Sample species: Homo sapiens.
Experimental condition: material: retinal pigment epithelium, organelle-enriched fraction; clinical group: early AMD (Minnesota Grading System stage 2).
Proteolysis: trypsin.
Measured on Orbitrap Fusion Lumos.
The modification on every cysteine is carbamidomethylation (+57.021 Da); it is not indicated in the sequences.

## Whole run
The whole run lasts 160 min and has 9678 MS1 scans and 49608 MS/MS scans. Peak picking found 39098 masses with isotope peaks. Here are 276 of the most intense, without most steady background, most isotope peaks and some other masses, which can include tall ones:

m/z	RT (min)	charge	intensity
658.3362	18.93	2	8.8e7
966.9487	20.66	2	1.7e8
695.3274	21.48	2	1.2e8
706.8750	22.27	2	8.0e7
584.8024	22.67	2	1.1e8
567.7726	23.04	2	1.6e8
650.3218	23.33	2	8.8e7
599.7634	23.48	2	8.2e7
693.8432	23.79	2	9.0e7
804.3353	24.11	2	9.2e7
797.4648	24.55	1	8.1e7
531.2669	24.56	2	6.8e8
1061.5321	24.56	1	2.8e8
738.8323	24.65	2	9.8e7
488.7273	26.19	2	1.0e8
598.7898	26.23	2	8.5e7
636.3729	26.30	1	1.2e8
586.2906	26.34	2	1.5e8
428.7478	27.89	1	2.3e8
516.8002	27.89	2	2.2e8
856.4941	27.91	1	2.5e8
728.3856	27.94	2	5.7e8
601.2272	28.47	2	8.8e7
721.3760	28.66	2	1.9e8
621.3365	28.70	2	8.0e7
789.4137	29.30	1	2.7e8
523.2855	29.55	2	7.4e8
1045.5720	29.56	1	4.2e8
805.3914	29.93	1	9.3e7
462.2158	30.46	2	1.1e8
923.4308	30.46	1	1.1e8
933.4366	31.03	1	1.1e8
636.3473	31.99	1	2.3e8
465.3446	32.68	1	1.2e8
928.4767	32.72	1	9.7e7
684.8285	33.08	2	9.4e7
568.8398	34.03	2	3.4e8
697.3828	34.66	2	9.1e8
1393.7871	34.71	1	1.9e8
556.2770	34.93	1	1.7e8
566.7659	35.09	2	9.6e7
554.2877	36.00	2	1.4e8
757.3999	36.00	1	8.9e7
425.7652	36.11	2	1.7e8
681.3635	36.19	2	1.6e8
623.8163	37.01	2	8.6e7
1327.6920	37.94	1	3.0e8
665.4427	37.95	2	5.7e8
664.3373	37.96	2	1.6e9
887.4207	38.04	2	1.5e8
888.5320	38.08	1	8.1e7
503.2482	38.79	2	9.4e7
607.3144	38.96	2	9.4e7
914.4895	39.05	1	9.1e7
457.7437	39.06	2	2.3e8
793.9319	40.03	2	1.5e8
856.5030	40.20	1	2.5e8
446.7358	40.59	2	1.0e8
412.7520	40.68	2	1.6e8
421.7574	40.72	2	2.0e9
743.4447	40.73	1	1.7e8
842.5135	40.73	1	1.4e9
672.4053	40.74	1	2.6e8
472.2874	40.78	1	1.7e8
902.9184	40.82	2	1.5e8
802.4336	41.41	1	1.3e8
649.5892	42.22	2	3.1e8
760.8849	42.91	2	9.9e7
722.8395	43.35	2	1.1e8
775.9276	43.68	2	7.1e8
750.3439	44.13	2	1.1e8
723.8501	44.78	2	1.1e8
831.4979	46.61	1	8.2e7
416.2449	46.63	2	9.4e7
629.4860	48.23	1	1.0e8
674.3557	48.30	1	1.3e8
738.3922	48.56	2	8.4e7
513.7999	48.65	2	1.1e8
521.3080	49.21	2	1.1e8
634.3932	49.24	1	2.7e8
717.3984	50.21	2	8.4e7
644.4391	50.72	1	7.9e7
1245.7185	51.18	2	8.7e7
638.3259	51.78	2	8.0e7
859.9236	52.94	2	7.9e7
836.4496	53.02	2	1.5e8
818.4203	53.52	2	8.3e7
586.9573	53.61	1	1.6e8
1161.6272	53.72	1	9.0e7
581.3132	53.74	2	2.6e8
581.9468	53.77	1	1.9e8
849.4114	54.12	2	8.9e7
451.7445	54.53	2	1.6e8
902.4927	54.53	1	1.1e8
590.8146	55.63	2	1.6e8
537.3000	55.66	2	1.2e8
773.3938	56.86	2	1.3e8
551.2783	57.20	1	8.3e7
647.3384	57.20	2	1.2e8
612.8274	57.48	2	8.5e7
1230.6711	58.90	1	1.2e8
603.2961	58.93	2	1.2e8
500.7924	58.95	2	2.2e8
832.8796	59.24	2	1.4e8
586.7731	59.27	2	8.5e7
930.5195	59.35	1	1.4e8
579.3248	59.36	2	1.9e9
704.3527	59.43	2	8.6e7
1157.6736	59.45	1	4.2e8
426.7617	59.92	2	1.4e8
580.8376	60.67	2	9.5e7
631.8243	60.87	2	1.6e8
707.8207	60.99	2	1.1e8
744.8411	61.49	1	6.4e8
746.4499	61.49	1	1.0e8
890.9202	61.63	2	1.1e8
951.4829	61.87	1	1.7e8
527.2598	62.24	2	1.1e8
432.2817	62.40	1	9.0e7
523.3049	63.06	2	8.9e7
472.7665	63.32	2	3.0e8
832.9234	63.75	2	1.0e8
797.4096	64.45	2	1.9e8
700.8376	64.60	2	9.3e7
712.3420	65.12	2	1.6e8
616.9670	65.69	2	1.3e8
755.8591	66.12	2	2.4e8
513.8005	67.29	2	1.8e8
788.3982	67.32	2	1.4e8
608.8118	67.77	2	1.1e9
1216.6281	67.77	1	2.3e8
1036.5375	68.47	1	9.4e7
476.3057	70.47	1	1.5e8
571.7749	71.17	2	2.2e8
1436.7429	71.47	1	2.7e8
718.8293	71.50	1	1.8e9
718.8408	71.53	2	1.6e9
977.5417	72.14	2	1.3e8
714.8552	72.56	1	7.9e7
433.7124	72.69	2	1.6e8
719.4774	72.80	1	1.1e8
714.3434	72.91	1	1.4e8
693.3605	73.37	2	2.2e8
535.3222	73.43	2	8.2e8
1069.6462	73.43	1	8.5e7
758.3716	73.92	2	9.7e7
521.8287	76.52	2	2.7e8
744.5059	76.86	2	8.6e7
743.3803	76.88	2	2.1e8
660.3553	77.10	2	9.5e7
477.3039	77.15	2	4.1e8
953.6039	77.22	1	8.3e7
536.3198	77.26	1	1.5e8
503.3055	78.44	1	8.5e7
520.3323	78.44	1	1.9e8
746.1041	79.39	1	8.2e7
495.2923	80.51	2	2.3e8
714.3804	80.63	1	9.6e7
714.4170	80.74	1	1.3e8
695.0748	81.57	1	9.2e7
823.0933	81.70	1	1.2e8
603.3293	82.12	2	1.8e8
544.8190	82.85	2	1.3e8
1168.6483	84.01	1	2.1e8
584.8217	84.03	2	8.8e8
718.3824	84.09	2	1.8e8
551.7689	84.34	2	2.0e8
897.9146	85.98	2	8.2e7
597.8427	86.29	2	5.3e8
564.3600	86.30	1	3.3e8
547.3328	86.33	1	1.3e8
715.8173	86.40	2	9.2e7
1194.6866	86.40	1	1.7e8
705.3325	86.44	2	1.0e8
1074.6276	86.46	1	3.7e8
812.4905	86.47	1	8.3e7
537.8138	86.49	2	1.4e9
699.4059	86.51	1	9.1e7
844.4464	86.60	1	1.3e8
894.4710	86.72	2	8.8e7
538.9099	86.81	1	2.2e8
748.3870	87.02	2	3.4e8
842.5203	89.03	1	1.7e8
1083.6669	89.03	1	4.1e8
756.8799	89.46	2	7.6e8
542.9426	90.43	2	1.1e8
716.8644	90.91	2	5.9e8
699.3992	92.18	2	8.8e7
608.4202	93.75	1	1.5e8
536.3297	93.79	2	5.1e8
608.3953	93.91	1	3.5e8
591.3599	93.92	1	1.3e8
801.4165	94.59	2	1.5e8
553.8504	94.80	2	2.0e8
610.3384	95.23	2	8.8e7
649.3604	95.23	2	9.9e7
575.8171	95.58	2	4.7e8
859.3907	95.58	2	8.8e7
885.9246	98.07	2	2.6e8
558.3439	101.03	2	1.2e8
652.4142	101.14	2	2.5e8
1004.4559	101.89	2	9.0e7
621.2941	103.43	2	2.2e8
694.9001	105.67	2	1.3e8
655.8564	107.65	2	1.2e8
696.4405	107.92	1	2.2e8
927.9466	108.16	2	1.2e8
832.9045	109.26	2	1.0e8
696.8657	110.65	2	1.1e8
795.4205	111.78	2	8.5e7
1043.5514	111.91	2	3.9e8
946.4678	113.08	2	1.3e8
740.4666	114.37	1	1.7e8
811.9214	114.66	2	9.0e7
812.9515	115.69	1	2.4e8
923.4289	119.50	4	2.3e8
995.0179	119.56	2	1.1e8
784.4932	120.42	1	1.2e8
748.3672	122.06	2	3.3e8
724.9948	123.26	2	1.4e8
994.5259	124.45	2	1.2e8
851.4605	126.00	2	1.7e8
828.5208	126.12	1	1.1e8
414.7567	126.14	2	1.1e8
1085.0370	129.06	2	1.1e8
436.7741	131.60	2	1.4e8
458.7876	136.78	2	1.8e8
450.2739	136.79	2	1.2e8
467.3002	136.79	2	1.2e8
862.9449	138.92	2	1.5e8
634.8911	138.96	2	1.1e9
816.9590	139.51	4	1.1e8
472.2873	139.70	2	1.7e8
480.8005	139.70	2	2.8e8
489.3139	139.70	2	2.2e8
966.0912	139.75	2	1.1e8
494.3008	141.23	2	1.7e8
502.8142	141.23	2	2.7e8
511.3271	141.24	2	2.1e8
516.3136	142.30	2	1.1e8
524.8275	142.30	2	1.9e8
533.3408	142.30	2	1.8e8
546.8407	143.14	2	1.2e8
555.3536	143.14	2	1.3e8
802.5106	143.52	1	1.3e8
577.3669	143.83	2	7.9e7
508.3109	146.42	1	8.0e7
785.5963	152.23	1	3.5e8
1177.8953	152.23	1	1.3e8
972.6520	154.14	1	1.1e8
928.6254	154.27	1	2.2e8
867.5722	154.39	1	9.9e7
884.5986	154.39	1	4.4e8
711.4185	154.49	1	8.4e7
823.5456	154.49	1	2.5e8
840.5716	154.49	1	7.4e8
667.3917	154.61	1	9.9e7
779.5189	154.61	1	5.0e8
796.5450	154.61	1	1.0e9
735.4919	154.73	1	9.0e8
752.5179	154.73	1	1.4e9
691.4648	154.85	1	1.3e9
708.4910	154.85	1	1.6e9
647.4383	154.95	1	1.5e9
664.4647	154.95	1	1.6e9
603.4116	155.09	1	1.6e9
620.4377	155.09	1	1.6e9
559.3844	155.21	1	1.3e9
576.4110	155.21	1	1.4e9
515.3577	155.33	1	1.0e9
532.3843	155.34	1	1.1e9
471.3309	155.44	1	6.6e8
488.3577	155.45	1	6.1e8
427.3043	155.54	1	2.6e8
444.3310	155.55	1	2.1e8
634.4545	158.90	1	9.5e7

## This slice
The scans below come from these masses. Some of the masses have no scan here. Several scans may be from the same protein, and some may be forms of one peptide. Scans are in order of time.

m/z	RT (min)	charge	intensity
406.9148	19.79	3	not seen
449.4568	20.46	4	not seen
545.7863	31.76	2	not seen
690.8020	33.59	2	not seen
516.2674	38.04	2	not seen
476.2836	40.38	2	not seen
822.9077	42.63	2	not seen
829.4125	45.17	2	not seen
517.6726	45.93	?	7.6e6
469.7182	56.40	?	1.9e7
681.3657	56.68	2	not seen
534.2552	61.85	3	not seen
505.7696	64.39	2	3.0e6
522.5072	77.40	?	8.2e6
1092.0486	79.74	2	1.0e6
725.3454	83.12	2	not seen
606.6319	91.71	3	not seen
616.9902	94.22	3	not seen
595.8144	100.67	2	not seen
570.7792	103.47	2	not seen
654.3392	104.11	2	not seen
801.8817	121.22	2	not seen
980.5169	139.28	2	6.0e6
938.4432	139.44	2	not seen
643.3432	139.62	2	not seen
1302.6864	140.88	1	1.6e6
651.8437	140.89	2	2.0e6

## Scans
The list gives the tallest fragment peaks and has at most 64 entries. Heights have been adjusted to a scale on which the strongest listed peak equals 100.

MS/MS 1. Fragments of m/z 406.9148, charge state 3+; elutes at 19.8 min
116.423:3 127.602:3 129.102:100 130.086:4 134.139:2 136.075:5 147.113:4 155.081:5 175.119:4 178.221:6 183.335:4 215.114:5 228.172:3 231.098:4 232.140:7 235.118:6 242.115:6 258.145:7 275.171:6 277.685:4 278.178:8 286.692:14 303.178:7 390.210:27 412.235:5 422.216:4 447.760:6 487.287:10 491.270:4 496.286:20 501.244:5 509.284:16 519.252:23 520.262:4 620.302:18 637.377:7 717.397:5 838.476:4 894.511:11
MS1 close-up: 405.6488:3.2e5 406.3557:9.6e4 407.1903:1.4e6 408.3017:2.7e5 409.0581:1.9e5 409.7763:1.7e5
Ions assigned: 147.113 is y1, 275.171 is y2, 412.235 is y3, 509.284 is y4, 637.377 is y5, 894.511 is y8, 447.760 is y8++, 496.286 is y9++, 228.172 is b2, 129.102 is y1-H2O, 130.086 is y1-NH3, 258.145 is y2-NH3, 491.270 is y4-H2O, 487.287 is y9-H2O++, 242.115 is internal-PGS
Peptide call: VKPGSIKPHQK - 0.99
Protein: Elongation factor Tu, mitochondrial (TUFM, P49411)

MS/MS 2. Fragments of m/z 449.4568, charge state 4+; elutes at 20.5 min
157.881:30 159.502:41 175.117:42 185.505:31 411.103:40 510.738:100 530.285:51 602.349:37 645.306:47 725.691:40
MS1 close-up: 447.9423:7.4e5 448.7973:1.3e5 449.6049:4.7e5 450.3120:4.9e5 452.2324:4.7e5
Ions assigned: 175.117 is y1, 530.285 is y4, 645.306 is y5, 510.738 is y8++
Peptide call: EKETTGESCKDHFAR - 0.90
Protein: Hyccin (HYCC1, Q9BYI3)

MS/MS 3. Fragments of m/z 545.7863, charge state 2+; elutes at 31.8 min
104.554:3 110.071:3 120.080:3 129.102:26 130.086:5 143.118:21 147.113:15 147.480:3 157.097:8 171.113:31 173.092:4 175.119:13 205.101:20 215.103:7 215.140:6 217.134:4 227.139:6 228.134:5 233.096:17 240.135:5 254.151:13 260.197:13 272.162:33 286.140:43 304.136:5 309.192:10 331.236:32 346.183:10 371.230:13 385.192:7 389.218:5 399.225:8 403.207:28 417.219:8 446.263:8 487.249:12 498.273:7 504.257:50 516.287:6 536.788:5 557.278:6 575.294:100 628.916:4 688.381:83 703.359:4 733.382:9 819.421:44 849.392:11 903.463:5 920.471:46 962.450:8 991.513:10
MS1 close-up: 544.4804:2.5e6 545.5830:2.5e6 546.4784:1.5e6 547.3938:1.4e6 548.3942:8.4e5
Ions assigned: 175.119 is y1, 346.183 is y3, 504.257 is y5, 575.294 is y6, 819.421 is y8, 920.471 is y9, 991.513 is y10, 171.113 is b2, 272.162 is b3, 403.207 is b4, 516.287 is b5, 688.381 is b7, 557.278 is y6-H2O, 487.249 is y10-H2O++, 254.151 is b3-H2O, 385.192 is b4-H2O, 498.273 is b5-H2O, 143.118 is a2, 536.788 is prec-H2O++, 173.092 is internal-AT, 205.101 is internal-TM-CO, 233.096 is internal-TM, 304.136 is internal-ATM, 417.219 is internal-ATML
Peptide call: VATMLATGGNR - 0.99
Protein: Growth hormone-inducible transmembrane protein (GHITM, Q9H3K2)

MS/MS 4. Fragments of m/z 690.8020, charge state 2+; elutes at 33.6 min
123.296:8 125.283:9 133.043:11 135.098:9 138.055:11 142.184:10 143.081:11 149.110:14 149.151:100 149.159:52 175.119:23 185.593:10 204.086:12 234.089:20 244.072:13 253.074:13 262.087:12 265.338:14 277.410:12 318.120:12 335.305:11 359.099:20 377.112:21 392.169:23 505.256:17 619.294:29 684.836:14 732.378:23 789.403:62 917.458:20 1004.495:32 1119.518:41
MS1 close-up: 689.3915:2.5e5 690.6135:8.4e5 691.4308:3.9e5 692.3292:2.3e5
Ions assigned: 175.119 is y1, 392.169 is y3, 505.256 is y4, 619.294 is y5, 732.378 is y6, 789.403 is y7, 917.458 is y8, 1004.495 is y9, 1119.518 is y10, 262.087 is b2, 377.112 is b3, 318.120 is y2-NH3, 244.072 is b2-H2O, 359.099 is b3-H2O, 133.043 is a1, 234.089 is a2
Peptide call: CTDSQGLNLGCR - 0.99
Protein: Ragulator complex protein LAMTOR5 (LAMTOR5, O43504)

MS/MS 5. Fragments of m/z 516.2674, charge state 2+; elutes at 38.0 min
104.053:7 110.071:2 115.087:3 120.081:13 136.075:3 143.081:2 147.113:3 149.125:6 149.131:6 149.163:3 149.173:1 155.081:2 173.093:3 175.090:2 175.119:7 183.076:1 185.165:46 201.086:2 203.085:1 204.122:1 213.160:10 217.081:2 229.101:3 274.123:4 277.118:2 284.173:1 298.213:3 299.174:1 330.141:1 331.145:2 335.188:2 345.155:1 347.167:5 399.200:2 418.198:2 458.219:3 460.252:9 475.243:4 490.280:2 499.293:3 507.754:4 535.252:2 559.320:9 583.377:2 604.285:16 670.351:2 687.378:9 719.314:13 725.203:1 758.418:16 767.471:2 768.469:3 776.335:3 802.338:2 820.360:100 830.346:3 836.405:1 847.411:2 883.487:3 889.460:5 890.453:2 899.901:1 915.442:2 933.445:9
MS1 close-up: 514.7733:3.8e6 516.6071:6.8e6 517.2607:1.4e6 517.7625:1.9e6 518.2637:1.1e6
Ions assigned: 175.119 is y1, 347.167 is y3, 460.252 is y4, 559.320 is y5, 687.378 is y6, 758.418 is y7, 889.460 is y8, 143.081 is b2, 274.123 is b3, 345.155 is b4, 330.141 is y3-NH3, 670.351 is y6-NH3, 335.188 is y6-H2O++, 115.087 is a2, 507.754 is prec-NH3++, 299.174 is internal-AQV, 331.145 is internal-MAQ, 104.053 is imm M
Peptide call: AAMAQVIGDR - 0.99
Protein: N-acylethanolamine-hydrolyzing acid amidase (NAAA, Q02083)
Likely also present: VITDENWR/2 at m/z 516.76, with 213.160 is b2, 475.243 is y3, 604.285 is y4, 719.314 is y5, 820.360 is y6, 933.445 is y7

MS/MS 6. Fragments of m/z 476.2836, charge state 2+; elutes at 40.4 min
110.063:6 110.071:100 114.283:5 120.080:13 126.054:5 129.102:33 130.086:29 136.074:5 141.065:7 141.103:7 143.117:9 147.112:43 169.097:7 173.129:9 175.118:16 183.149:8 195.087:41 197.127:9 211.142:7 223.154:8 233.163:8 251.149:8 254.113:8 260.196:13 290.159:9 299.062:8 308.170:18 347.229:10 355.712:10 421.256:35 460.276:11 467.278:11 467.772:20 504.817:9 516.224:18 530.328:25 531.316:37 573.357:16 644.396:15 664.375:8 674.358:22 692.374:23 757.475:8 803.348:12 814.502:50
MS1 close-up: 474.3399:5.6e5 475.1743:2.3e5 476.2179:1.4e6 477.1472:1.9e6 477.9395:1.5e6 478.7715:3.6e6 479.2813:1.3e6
Ions assigned: 147.112 is y1, 260.196 is y2, 347.229 is y3, 531.316 is y5, 644.396 is y6, 757.475 is y7, 814.502 is y8, 195.087 is b2, 308.170 is b3, 421.256 is b4, 692.374 is b7, 129.102 is y1-H2O, 130.086 is y1-NH3, 290.159 is b3-H2O, 674.358 is b7-H2O, 664.375 is a7, 467.278 is prec-H2O++, 467.772 is prec-NH3++, 183.149 is internal-LP-CO, 211.142 is internal-LP, 110.071 is imm H
Peptide call: HGLLPSSLK - 0.99
Protein: Solute carrier family 15 member 4 (SLC15A4, Q8N697)

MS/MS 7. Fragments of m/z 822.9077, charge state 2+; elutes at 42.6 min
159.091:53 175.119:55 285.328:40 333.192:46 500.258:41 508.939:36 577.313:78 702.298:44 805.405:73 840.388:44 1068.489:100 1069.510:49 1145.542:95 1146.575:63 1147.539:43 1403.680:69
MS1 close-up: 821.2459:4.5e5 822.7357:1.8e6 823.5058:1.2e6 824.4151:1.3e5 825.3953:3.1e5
Ions assigned: 175.119 is y1, 577.313 is y5, 805.405 is y7, 1145.542 is y10, 500.258 is b5, 840.388 is b8, 1068.489 is b10
Peptide call: GATNRPQDLDSAIMR - 0.90
Protein: Outer mitochondrial transmembrane helix translocase (ATAD1, Q8NBU5)

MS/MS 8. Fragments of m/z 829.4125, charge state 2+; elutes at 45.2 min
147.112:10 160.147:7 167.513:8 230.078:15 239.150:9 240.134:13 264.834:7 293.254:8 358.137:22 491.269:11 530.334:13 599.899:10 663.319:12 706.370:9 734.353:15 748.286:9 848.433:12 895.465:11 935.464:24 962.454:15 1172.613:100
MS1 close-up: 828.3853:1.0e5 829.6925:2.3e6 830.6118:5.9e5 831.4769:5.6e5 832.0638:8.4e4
Ions assigned: 147.112 is y1, 663.319 is y6, 734.353 is y7, 962.454 is y9, 1172.613 is y11, 230.078 is b2, 358.137 is b3, 706.370 is y13-NH3++
Peptide call: NDQKPLDLAQGAEMK - 0.99
Protein: Oxysterol-binding protein-related protein 1 (OSBPL1A, Q9BXW6)

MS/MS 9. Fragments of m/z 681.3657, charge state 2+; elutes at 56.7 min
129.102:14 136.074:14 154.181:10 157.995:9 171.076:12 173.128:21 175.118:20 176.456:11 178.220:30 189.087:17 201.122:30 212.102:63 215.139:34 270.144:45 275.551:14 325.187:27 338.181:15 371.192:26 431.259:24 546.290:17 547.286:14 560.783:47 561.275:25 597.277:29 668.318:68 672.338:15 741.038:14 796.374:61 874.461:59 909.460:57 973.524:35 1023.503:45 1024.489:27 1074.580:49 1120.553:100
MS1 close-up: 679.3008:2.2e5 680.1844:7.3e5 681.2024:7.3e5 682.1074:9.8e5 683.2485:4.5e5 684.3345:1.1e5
Ions assigned: 431.259 is y4, 546.290 is y5, 874.461 is y8, 973.524 is y9, 1074.580 is y10, 189.087 is b2, 129.102 is y1-H2O, 171.076 is b2-H2O, 270.144 is b3-H2O, 371.192 is b4-H2O
Peptide call: STVTVNTIDLGNK - 0.99
Protein: Inositol 1,4,5-trisphosphate-gated calcium channel ITPR2 (ITPR2, Q14571)
Likely also present: LEPNLQAQMYR/2 at m/z 681.84, with 175.118 is y1, 338.181 is y2, 597.277 is y4, 668.318 is y5, 796.374 is y6, 909.460 is y7, 1023.503 is y8, 1120.553 is y9

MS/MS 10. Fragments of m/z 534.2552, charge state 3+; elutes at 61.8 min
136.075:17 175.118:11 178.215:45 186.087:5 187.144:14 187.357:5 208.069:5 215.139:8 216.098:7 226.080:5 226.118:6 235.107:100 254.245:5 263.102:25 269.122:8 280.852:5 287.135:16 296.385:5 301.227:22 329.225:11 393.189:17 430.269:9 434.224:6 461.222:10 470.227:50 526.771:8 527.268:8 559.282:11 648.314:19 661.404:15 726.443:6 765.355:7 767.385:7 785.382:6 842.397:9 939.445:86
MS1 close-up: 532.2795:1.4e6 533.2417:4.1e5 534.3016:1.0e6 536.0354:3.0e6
Ions assigned: 175.118 is y1, 648.314 is y6, 785.382 is y7, 393.189 is y7++, 842.397 is y8, 939.445 is y9, 470.227 is y9++, 526.771 is y10++, 263.102 is b2, 461.222 is y9-H2O++, 235.107 is a2, 186.087 is internal-AN, 187.144 is internal-TI-CO, 215.139 is internal-TI, 216.098 is internal-NT, 287.135 is internal-ANT, 527.268 is y10++ iso1
Peptide call: DFANTIPGHGGIMDR - 0.99
Protein: Phosphatidate cytidylyltransferase 2 (CDS2, O95674) (or a close relative)

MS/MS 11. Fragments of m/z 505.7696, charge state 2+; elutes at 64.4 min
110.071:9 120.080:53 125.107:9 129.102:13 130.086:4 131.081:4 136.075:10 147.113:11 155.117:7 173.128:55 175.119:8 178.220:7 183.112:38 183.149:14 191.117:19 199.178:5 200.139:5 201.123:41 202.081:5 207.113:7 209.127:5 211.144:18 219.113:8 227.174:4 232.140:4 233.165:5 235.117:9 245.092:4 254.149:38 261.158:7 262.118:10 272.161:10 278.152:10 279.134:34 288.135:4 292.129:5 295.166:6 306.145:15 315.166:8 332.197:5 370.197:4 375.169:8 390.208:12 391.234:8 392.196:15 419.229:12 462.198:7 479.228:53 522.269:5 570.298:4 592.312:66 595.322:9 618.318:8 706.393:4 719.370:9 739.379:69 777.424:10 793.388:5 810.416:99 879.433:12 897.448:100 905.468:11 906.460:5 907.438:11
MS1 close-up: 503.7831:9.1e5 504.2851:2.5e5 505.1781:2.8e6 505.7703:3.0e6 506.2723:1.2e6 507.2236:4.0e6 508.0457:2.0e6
Ions assigned: 147.113 is y1, 278.152 is y2, 392.196 is y3, 479.228 is y4, 592.312 is y5, 739.379 is y6, 370.197 is y6++, 810.416 is y7, 897.448 is y8, 201.123 is b2, 272.161 is b3, 419.229 is b4, 129.102 is y1-H2O, 130.086 is y1-NH3, 375.169 is y3-NH3, 462.198 is y4-NH3, 793.388 is y7-NH3, 879.433 is y8-H2O, 183.112 is b2-H2O, 254.149 is b3-H2O, 173.128 is a2, 391.234 is a4, 191.117 is internal-AF-CO, 202.081 is internal-SN, 219.113 is internal-AF, 233.165 is internal-FL-CO, 261.158 is internal-FL, 288.135 is internal-SAF-H2O, 306.145 is internal-SAF, 315.166 is internal-LSN, 332.197 is internal-AFL, 120.080 is imm F
Peptide call: LSAFLSNMK - 0.99
Protein: Fatty-acid amide hydrolase 1 (FAAH, O00519)

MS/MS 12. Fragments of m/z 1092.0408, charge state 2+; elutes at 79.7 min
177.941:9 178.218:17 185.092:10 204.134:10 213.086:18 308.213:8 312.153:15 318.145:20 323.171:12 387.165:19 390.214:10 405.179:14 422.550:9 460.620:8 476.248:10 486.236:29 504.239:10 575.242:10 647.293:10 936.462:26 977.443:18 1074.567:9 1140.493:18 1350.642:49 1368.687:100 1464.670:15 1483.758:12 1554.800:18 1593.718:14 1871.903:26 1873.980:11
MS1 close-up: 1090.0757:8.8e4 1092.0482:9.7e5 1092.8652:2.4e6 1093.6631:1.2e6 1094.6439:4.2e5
Ions assigned: 204.134 is y2, 390.214 is y3, 1368.687 is y13, 1554.800 is y15, 1871.903 is y18, 936.462 is y18++, 213.086 is b2, 312.153 is b3, 185.092 is a2, 318.145 is internal-PGY
Peptide call: DPVPGYSVPAAEHSTITAWGK - 0.90
Protein: Nicotinamide phosphoribosyltransferase (NAMPT, P43490)

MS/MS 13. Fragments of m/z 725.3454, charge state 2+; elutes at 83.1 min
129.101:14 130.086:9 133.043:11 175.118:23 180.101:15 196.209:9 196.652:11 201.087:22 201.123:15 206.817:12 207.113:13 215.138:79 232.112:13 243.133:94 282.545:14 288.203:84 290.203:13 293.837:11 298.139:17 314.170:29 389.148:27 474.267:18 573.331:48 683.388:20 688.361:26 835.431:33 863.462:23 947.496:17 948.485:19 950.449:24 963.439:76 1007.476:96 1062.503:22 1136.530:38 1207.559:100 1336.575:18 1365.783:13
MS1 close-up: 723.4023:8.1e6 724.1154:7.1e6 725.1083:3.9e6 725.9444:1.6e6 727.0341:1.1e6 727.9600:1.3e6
Ions assigned: 175.118 is y1, 288.203 is y2, 474.267 is y4, 573.331 is y5, 688.361 is y6, 835.431 is y7, 950.449 is y8, 1007.476 is y9, 1136.530 is y10, 1207.559 is y11, 1336.575 is y12, 243.133 is b2, 314.170 is b3, 215.138 is a2, 201.087 is internal-EA
Peptide call: LEAEGDFDVADLR - 0.99
Protein: Regulator of G-protein signaling 9-binding protein (RGS9BP, Q6ZS82)

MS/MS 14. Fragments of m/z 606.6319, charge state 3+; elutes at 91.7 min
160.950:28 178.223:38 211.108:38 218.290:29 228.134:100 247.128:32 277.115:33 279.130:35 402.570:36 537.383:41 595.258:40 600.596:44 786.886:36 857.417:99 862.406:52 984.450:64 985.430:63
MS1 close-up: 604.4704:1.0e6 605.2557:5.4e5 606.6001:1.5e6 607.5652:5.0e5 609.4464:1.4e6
Ions assigned: 247.128 is y2, 857.417 is y7, 862.406 is b8
Peptide call: SKDAAFQNVLTHVCLD - 0.60
Protein: Outer mitochondrial transmembrane helix translocase (ATAD1, Q8NBU5), if the peptide is right

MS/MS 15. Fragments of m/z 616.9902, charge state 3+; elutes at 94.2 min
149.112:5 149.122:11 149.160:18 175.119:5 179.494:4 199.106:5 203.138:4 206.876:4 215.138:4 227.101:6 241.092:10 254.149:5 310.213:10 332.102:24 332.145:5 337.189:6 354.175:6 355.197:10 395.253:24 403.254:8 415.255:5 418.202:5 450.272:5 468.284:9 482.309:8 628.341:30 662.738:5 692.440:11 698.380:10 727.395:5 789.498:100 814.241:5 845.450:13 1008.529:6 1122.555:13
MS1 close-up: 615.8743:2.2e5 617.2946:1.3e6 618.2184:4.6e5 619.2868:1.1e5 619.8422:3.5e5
Ions assigned: 175.119 is y1, 418.202 is y3, 628.341 is y5, 727.395 is y6, 698.380 is b6, 845.450 is b7, 1008.529 is b8, 1122.555 is b9, 355.197 is y6-H2O++, 354.175 is b3-NH3, 310.213 is internal-VPI
Peptide call: VRDVLDFYNVPIQDR - 0.99
Protein: Large ribosomal subunit protein mL50 (MRPL50, Q8N5N7)
Likely also present: GNCLPPLPLPR/2 at m/z 617.34, with 332.102 is b3, 482.309 is y4, 692.440 is y6, 789.498 is y7

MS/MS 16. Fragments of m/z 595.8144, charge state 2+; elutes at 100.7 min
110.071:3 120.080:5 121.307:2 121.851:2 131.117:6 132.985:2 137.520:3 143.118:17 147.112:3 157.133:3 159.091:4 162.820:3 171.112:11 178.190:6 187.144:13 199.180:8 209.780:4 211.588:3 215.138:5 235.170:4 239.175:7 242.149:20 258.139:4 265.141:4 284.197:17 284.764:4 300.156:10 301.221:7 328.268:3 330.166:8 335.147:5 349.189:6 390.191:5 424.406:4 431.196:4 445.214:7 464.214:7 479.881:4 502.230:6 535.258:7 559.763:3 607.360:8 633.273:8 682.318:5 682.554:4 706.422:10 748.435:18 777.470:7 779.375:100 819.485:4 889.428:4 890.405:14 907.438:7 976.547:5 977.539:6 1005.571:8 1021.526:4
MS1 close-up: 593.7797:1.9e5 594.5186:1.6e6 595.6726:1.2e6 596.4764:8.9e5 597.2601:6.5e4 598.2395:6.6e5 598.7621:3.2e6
Ions assigned: 147.112 is y1, 349.189 is y3, 464.214 is y4, 535.258 is y5, 682.318 is y6, 779.375 is y7, 390.191 is y7++, 907.438 is y8, 171.112 is b2, 284.197 is b3, 889.428 is y8-H2O, 890.405 is y8-NH3, 445.214 is y8-H2O++, 143.118 is a2, 242.149 is internal-LQ, 502.230 is internal-PFADA, 633.273 is internal-PFADAM, 120.080 is imm F
Peptide call: GLLQPFADAMK - 0.99
Protein: NADH-ubiquinone oxidoreductase chain 1 (MT-ND1, P03886)

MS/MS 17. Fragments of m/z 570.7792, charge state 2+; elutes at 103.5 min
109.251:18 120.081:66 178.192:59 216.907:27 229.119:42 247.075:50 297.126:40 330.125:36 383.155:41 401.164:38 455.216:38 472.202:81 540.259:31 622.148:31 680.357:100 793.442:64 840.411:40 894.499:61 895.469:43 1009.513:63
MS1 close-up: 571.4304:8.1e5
Ions assigned: 680.357 is y5, 793.442 is y6, 894.499 is y7, 1009.513 is y8, 247.075 is b2, 120.081 is imm F
Peptide call: MDTLNIFMR - 0.99
Protein: Growth hormone-inducible transmembrane protein (GHITM, Q9H3K2)

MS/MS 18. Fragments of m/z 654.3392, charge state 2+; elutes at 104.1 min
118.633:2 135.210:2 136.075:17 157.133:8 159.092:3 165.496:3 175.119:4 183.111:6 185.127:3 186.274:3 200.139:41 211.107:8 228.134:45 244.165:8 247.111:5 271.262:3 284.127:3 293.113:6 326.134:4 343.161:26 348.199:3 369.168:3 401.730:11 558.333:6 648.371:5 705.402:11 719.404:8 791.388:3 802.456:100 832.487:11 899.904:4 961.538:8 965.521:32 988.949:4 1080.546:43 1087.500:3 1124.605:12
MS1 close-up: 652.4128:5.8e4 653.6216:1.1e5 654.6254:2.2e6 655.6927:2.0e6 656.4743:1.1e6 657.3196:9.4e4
Ions assigned: 175.119 is y1, 558.333 is y5, 705.402 is y6, 802.456 is y7, 401.730 is y7++, 965.521 is y8, 1080.546 is y9, 228.134 is b2, 343.161 is b3, 211.107 is b2-NH3, 326.134 is b3-NH3, 200.139 is a2, 136.075 is imm Y
Peptide call: NLDYPFGNVLR - 0.99
Protein: N-acylethanolamine-hydrolyzing acid amidase (NAAA, Q02083)

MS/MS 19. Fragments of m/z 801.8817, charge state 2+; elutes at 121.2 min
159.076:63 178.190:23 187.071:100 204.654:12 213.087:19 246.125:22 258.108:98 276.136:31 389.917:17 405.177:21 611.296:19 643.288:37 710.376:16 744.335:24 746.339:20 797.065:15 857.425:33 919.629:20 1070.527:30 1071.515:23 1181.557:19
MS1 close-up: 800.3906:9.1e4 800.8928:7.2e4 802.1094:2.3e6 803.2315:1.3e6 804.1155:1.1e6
Ions assigned: 643.288 is y5, 744.335 is y6, 857.425 is y7, 1070.527 is y9, 187.071 is b2, 258.108 is b3, 405.177 is b4, 746.339 is b7, 1181.557 is y10-NH3, 159.076 is a2, 276.136 is internal-FQ
Peptide call: DAAFQNVLTHVCLD - 0.99
Protein: Outer mitochondrial transmembrane helix translocase (ATAD1, Q8NBU5)

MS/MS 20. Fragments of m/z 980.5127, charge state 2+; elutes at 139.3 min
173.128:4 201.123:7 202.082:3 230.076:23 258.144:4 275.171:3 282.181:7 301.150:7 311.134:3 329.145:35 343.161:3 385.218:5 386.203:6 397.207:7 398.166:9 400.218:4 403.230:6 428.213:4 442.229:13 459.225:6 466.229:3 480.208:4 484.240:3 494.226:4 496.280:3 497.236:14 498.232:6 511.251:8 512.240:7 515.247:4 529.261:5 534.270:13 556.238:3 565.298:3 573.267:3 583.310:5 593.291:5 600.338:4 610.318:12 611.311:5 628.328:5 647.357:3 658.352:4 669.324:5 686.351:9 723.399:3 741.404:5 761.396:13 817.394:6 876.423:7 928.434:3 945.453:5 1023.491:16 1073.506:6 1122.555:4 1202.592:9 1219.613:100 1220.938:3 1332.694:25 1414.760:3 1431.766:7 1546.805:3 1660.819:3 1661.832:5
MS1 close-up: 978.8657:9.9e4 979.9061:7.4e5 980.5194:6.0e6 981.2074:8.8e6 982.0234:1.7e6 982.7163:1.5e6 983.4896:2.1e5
Ions assigned: 275.171 is y2, 403.230 is y3, 534.270 is y4, 647.357 is y5, 761.396 is y6, 876.423 is y7, 1023.491 is y8, 1122.555 is y9, 1219.613 is y10, 1332.694 is y11, 1431.766 is y12, 201.123 is b2, 258.144 is y2-NH3, 385.218 is y3-H2O, 386.203 is y3-NH3, 1202.592 is y10-NH3, 282.181 is b3-H2O, 397.207 is b4-NH3, 511.251 is b5-NH3, 723.399 is b7-NH3, 173.128 is a2, 202.082 is internal-DN-CO, 230.076 is internal-DN, 301.150 is internal-SVN, 343.161 is internal-DNL, 459.225 is internal-PVFD, 573.267 is internal-PVFDN, 686.351 is internal-PVFDNL
Peptide call: ISVNNVLPVFDNLMQQK with an M+1 precursor - 0.90
Protein: Cathepsin D (CTSD, P07339)

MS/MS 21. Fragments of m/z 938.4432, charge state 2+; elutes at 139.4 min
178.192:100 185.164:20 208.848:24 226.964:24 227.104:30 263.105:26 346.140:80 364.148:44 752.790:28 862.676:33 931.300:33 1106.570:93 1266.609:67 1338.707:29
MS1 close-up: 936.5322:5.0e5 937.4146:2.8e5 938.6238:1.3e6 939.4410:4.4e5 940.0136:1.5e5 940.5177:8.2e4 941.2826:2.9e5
Ions assigned: 1106.570 is y10, 1266.609 is y11, 263.105 is b2, 364.148 is b3, 346.140 is b3-H2O
Peptide call: DFTFVCPTEIVAFSDK - 0.90
Protein: Thioredoxin-dependent peroxide reductase, mitochondrial (PRDX3, P30048)

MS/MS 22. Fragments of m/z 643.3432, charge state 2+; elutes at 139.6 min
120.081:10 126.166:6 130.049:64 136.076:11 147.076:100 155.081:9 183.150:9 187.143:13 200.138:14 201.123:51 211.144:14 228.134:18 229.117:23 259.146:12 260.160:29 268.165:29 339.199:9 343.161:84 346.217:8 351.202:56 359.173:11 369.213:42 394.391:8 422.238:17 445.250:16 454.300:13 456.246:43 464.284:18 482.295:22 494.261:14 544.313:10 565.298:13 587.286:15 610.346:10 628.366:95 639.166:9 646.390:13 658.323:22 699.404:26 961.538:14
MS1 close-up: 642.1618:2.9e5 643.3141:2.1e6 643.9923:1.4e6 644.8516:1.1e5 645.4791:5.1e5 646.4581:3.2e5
Ions assigned: 147.076 is y1, 260.160 is y2, 628.366 is y6, 699.404 is y7, 229.117 is b2, 343.161 is b3, 456.246 is b4, 587.286 is b5, 658.323 is b6, 130.049 is y1-NH3, 201.123 is a2, 155.081 is internal-PG, 200.138 is internal-LN-CO, 228.134 is internal-LN, 268.165 is internal-PGL, 359.173 is internal-NLM, 369.213 is internal-PGLT, 482.295 is internal-PGLTI
Peptide call: DLNLMAPGLTIQ - 0.99
Protein: Erlin-1 (ERLIN1, O75477)

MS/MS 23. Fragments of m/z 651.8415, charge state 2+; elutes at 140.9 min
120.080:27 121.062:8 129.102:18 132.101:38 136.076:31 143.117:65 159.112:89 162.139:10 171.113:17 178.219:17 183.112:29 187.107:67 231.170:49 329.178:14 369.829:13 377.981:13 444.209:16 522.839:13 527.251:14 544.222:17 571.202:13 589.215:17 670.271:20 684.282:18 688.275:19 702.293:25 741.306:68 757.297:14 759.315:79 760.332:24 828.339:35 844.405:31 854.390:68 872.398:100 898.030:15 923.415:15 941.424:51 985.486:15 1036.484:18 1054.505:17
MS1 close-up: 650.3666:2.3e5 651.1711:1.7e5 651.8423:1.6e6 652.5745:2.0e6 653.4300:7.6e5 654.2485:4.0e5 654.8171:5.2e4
Ions assigned: 132.101 is y1, 231.170 is y2, 171.113 is b2, 329.178 is b4, 444.209 is b5, 688.275 is b7, 759.315 is b8, 872.398 is b9, 985.486 is b10, 670.271 is b7-H2O, 741.306 is b8-H2O, 854.390 is b9-H2O, 1054.505 is b11-H2O, 143.117 is a2, 844.405 is a9, 159.112 is internal-SV-CO, 187.107 is internal-SV
Peptide call: GLGTDEDAIISVL - 0.99
Protein: Annexin A4 (ANXA4, P09525)

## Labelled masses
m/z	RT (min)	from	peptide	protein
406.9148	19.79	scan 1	VKPGSIKPHQK	TUFM
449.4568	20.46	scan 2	EKETTGESCKDHFAR	HYCC1
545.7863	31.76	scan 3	VATMLATGGNR	GHITM
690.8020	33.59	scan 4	CTDSQGLNLGCR	LAMTOR5
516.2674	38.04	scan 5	AAMAQVIGDR	NAAA
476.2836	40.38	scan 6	HGLLPSSLK	SLC15A4
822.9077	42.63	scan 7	GATNRPQDLDSAIMR	ATAD1
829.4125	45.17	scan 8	NDQKPLDLAQGAEMK	OSBPL1A
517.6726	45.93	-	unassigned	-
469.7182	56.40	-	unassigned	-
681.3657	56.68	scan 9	STVTVNTIDLGNK	ITPR2
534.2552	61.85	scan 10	DFANTIPGHGGIMDR	CDS2 (or a close relative)
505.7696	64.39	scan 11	LSAFLSNMK	FAAH
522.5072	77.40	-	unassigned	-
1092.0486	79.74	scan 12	DPVPGYSVPAAEHSTITAWGK	NAMPT
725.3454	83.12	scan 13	LEAEGDFDVADLR	RGS9BP
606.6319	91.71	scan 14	SKDAAFQNVLTHVCLD (uncertain)	ATAD1, if the peptide is right
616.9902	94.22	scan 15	VRDVLDFYNVPIQDR	MRPL50
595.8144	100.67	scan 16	GLLQPFADAMK	MT-ND1
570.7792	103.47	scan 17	MDTLNIFMR	GHITM
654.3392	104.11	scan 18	NLDYPFGNVLR	NAAA
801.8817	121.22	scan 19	DAAFQNVLTHVCLD	ATAD1
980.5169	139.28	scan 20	ISVNNVLPVFDNLMQQK with an M+1 precursor	CTSD
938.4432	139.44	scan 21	DFTFVCPTEIVAFSDK	PRDX3
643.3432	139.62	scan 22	DLNLMAPGLTIQ	ERLIN1
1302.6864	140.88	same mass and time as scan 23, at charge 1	GLGTDEDAIISVL	ANXA4
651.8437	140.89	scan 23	GLGTDEDAIISVL	ANXA4

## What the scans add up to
- Scans 3 and 17: 2 peptides of Growth hormone-inducible transmembrane protein (GHITM, Q9H3K2). These scans cover residues 324-343 of its 345 residues.
- Scans 5 and 18: 2 peptides of N-acylethanolamine-hydrolyzing acid amidase (NAAA, Q02083). These scans cover residues 62-71 and 143-153 of its 359 residues.
- Scans 7 and 19: 2 peptides of Outer mitochondrial transmembrane helix translocase (ATAD1, Q8NBU5). These scans cover residues 235-249 and 348-361 of its 361 residues. Scan 14 may belong here too.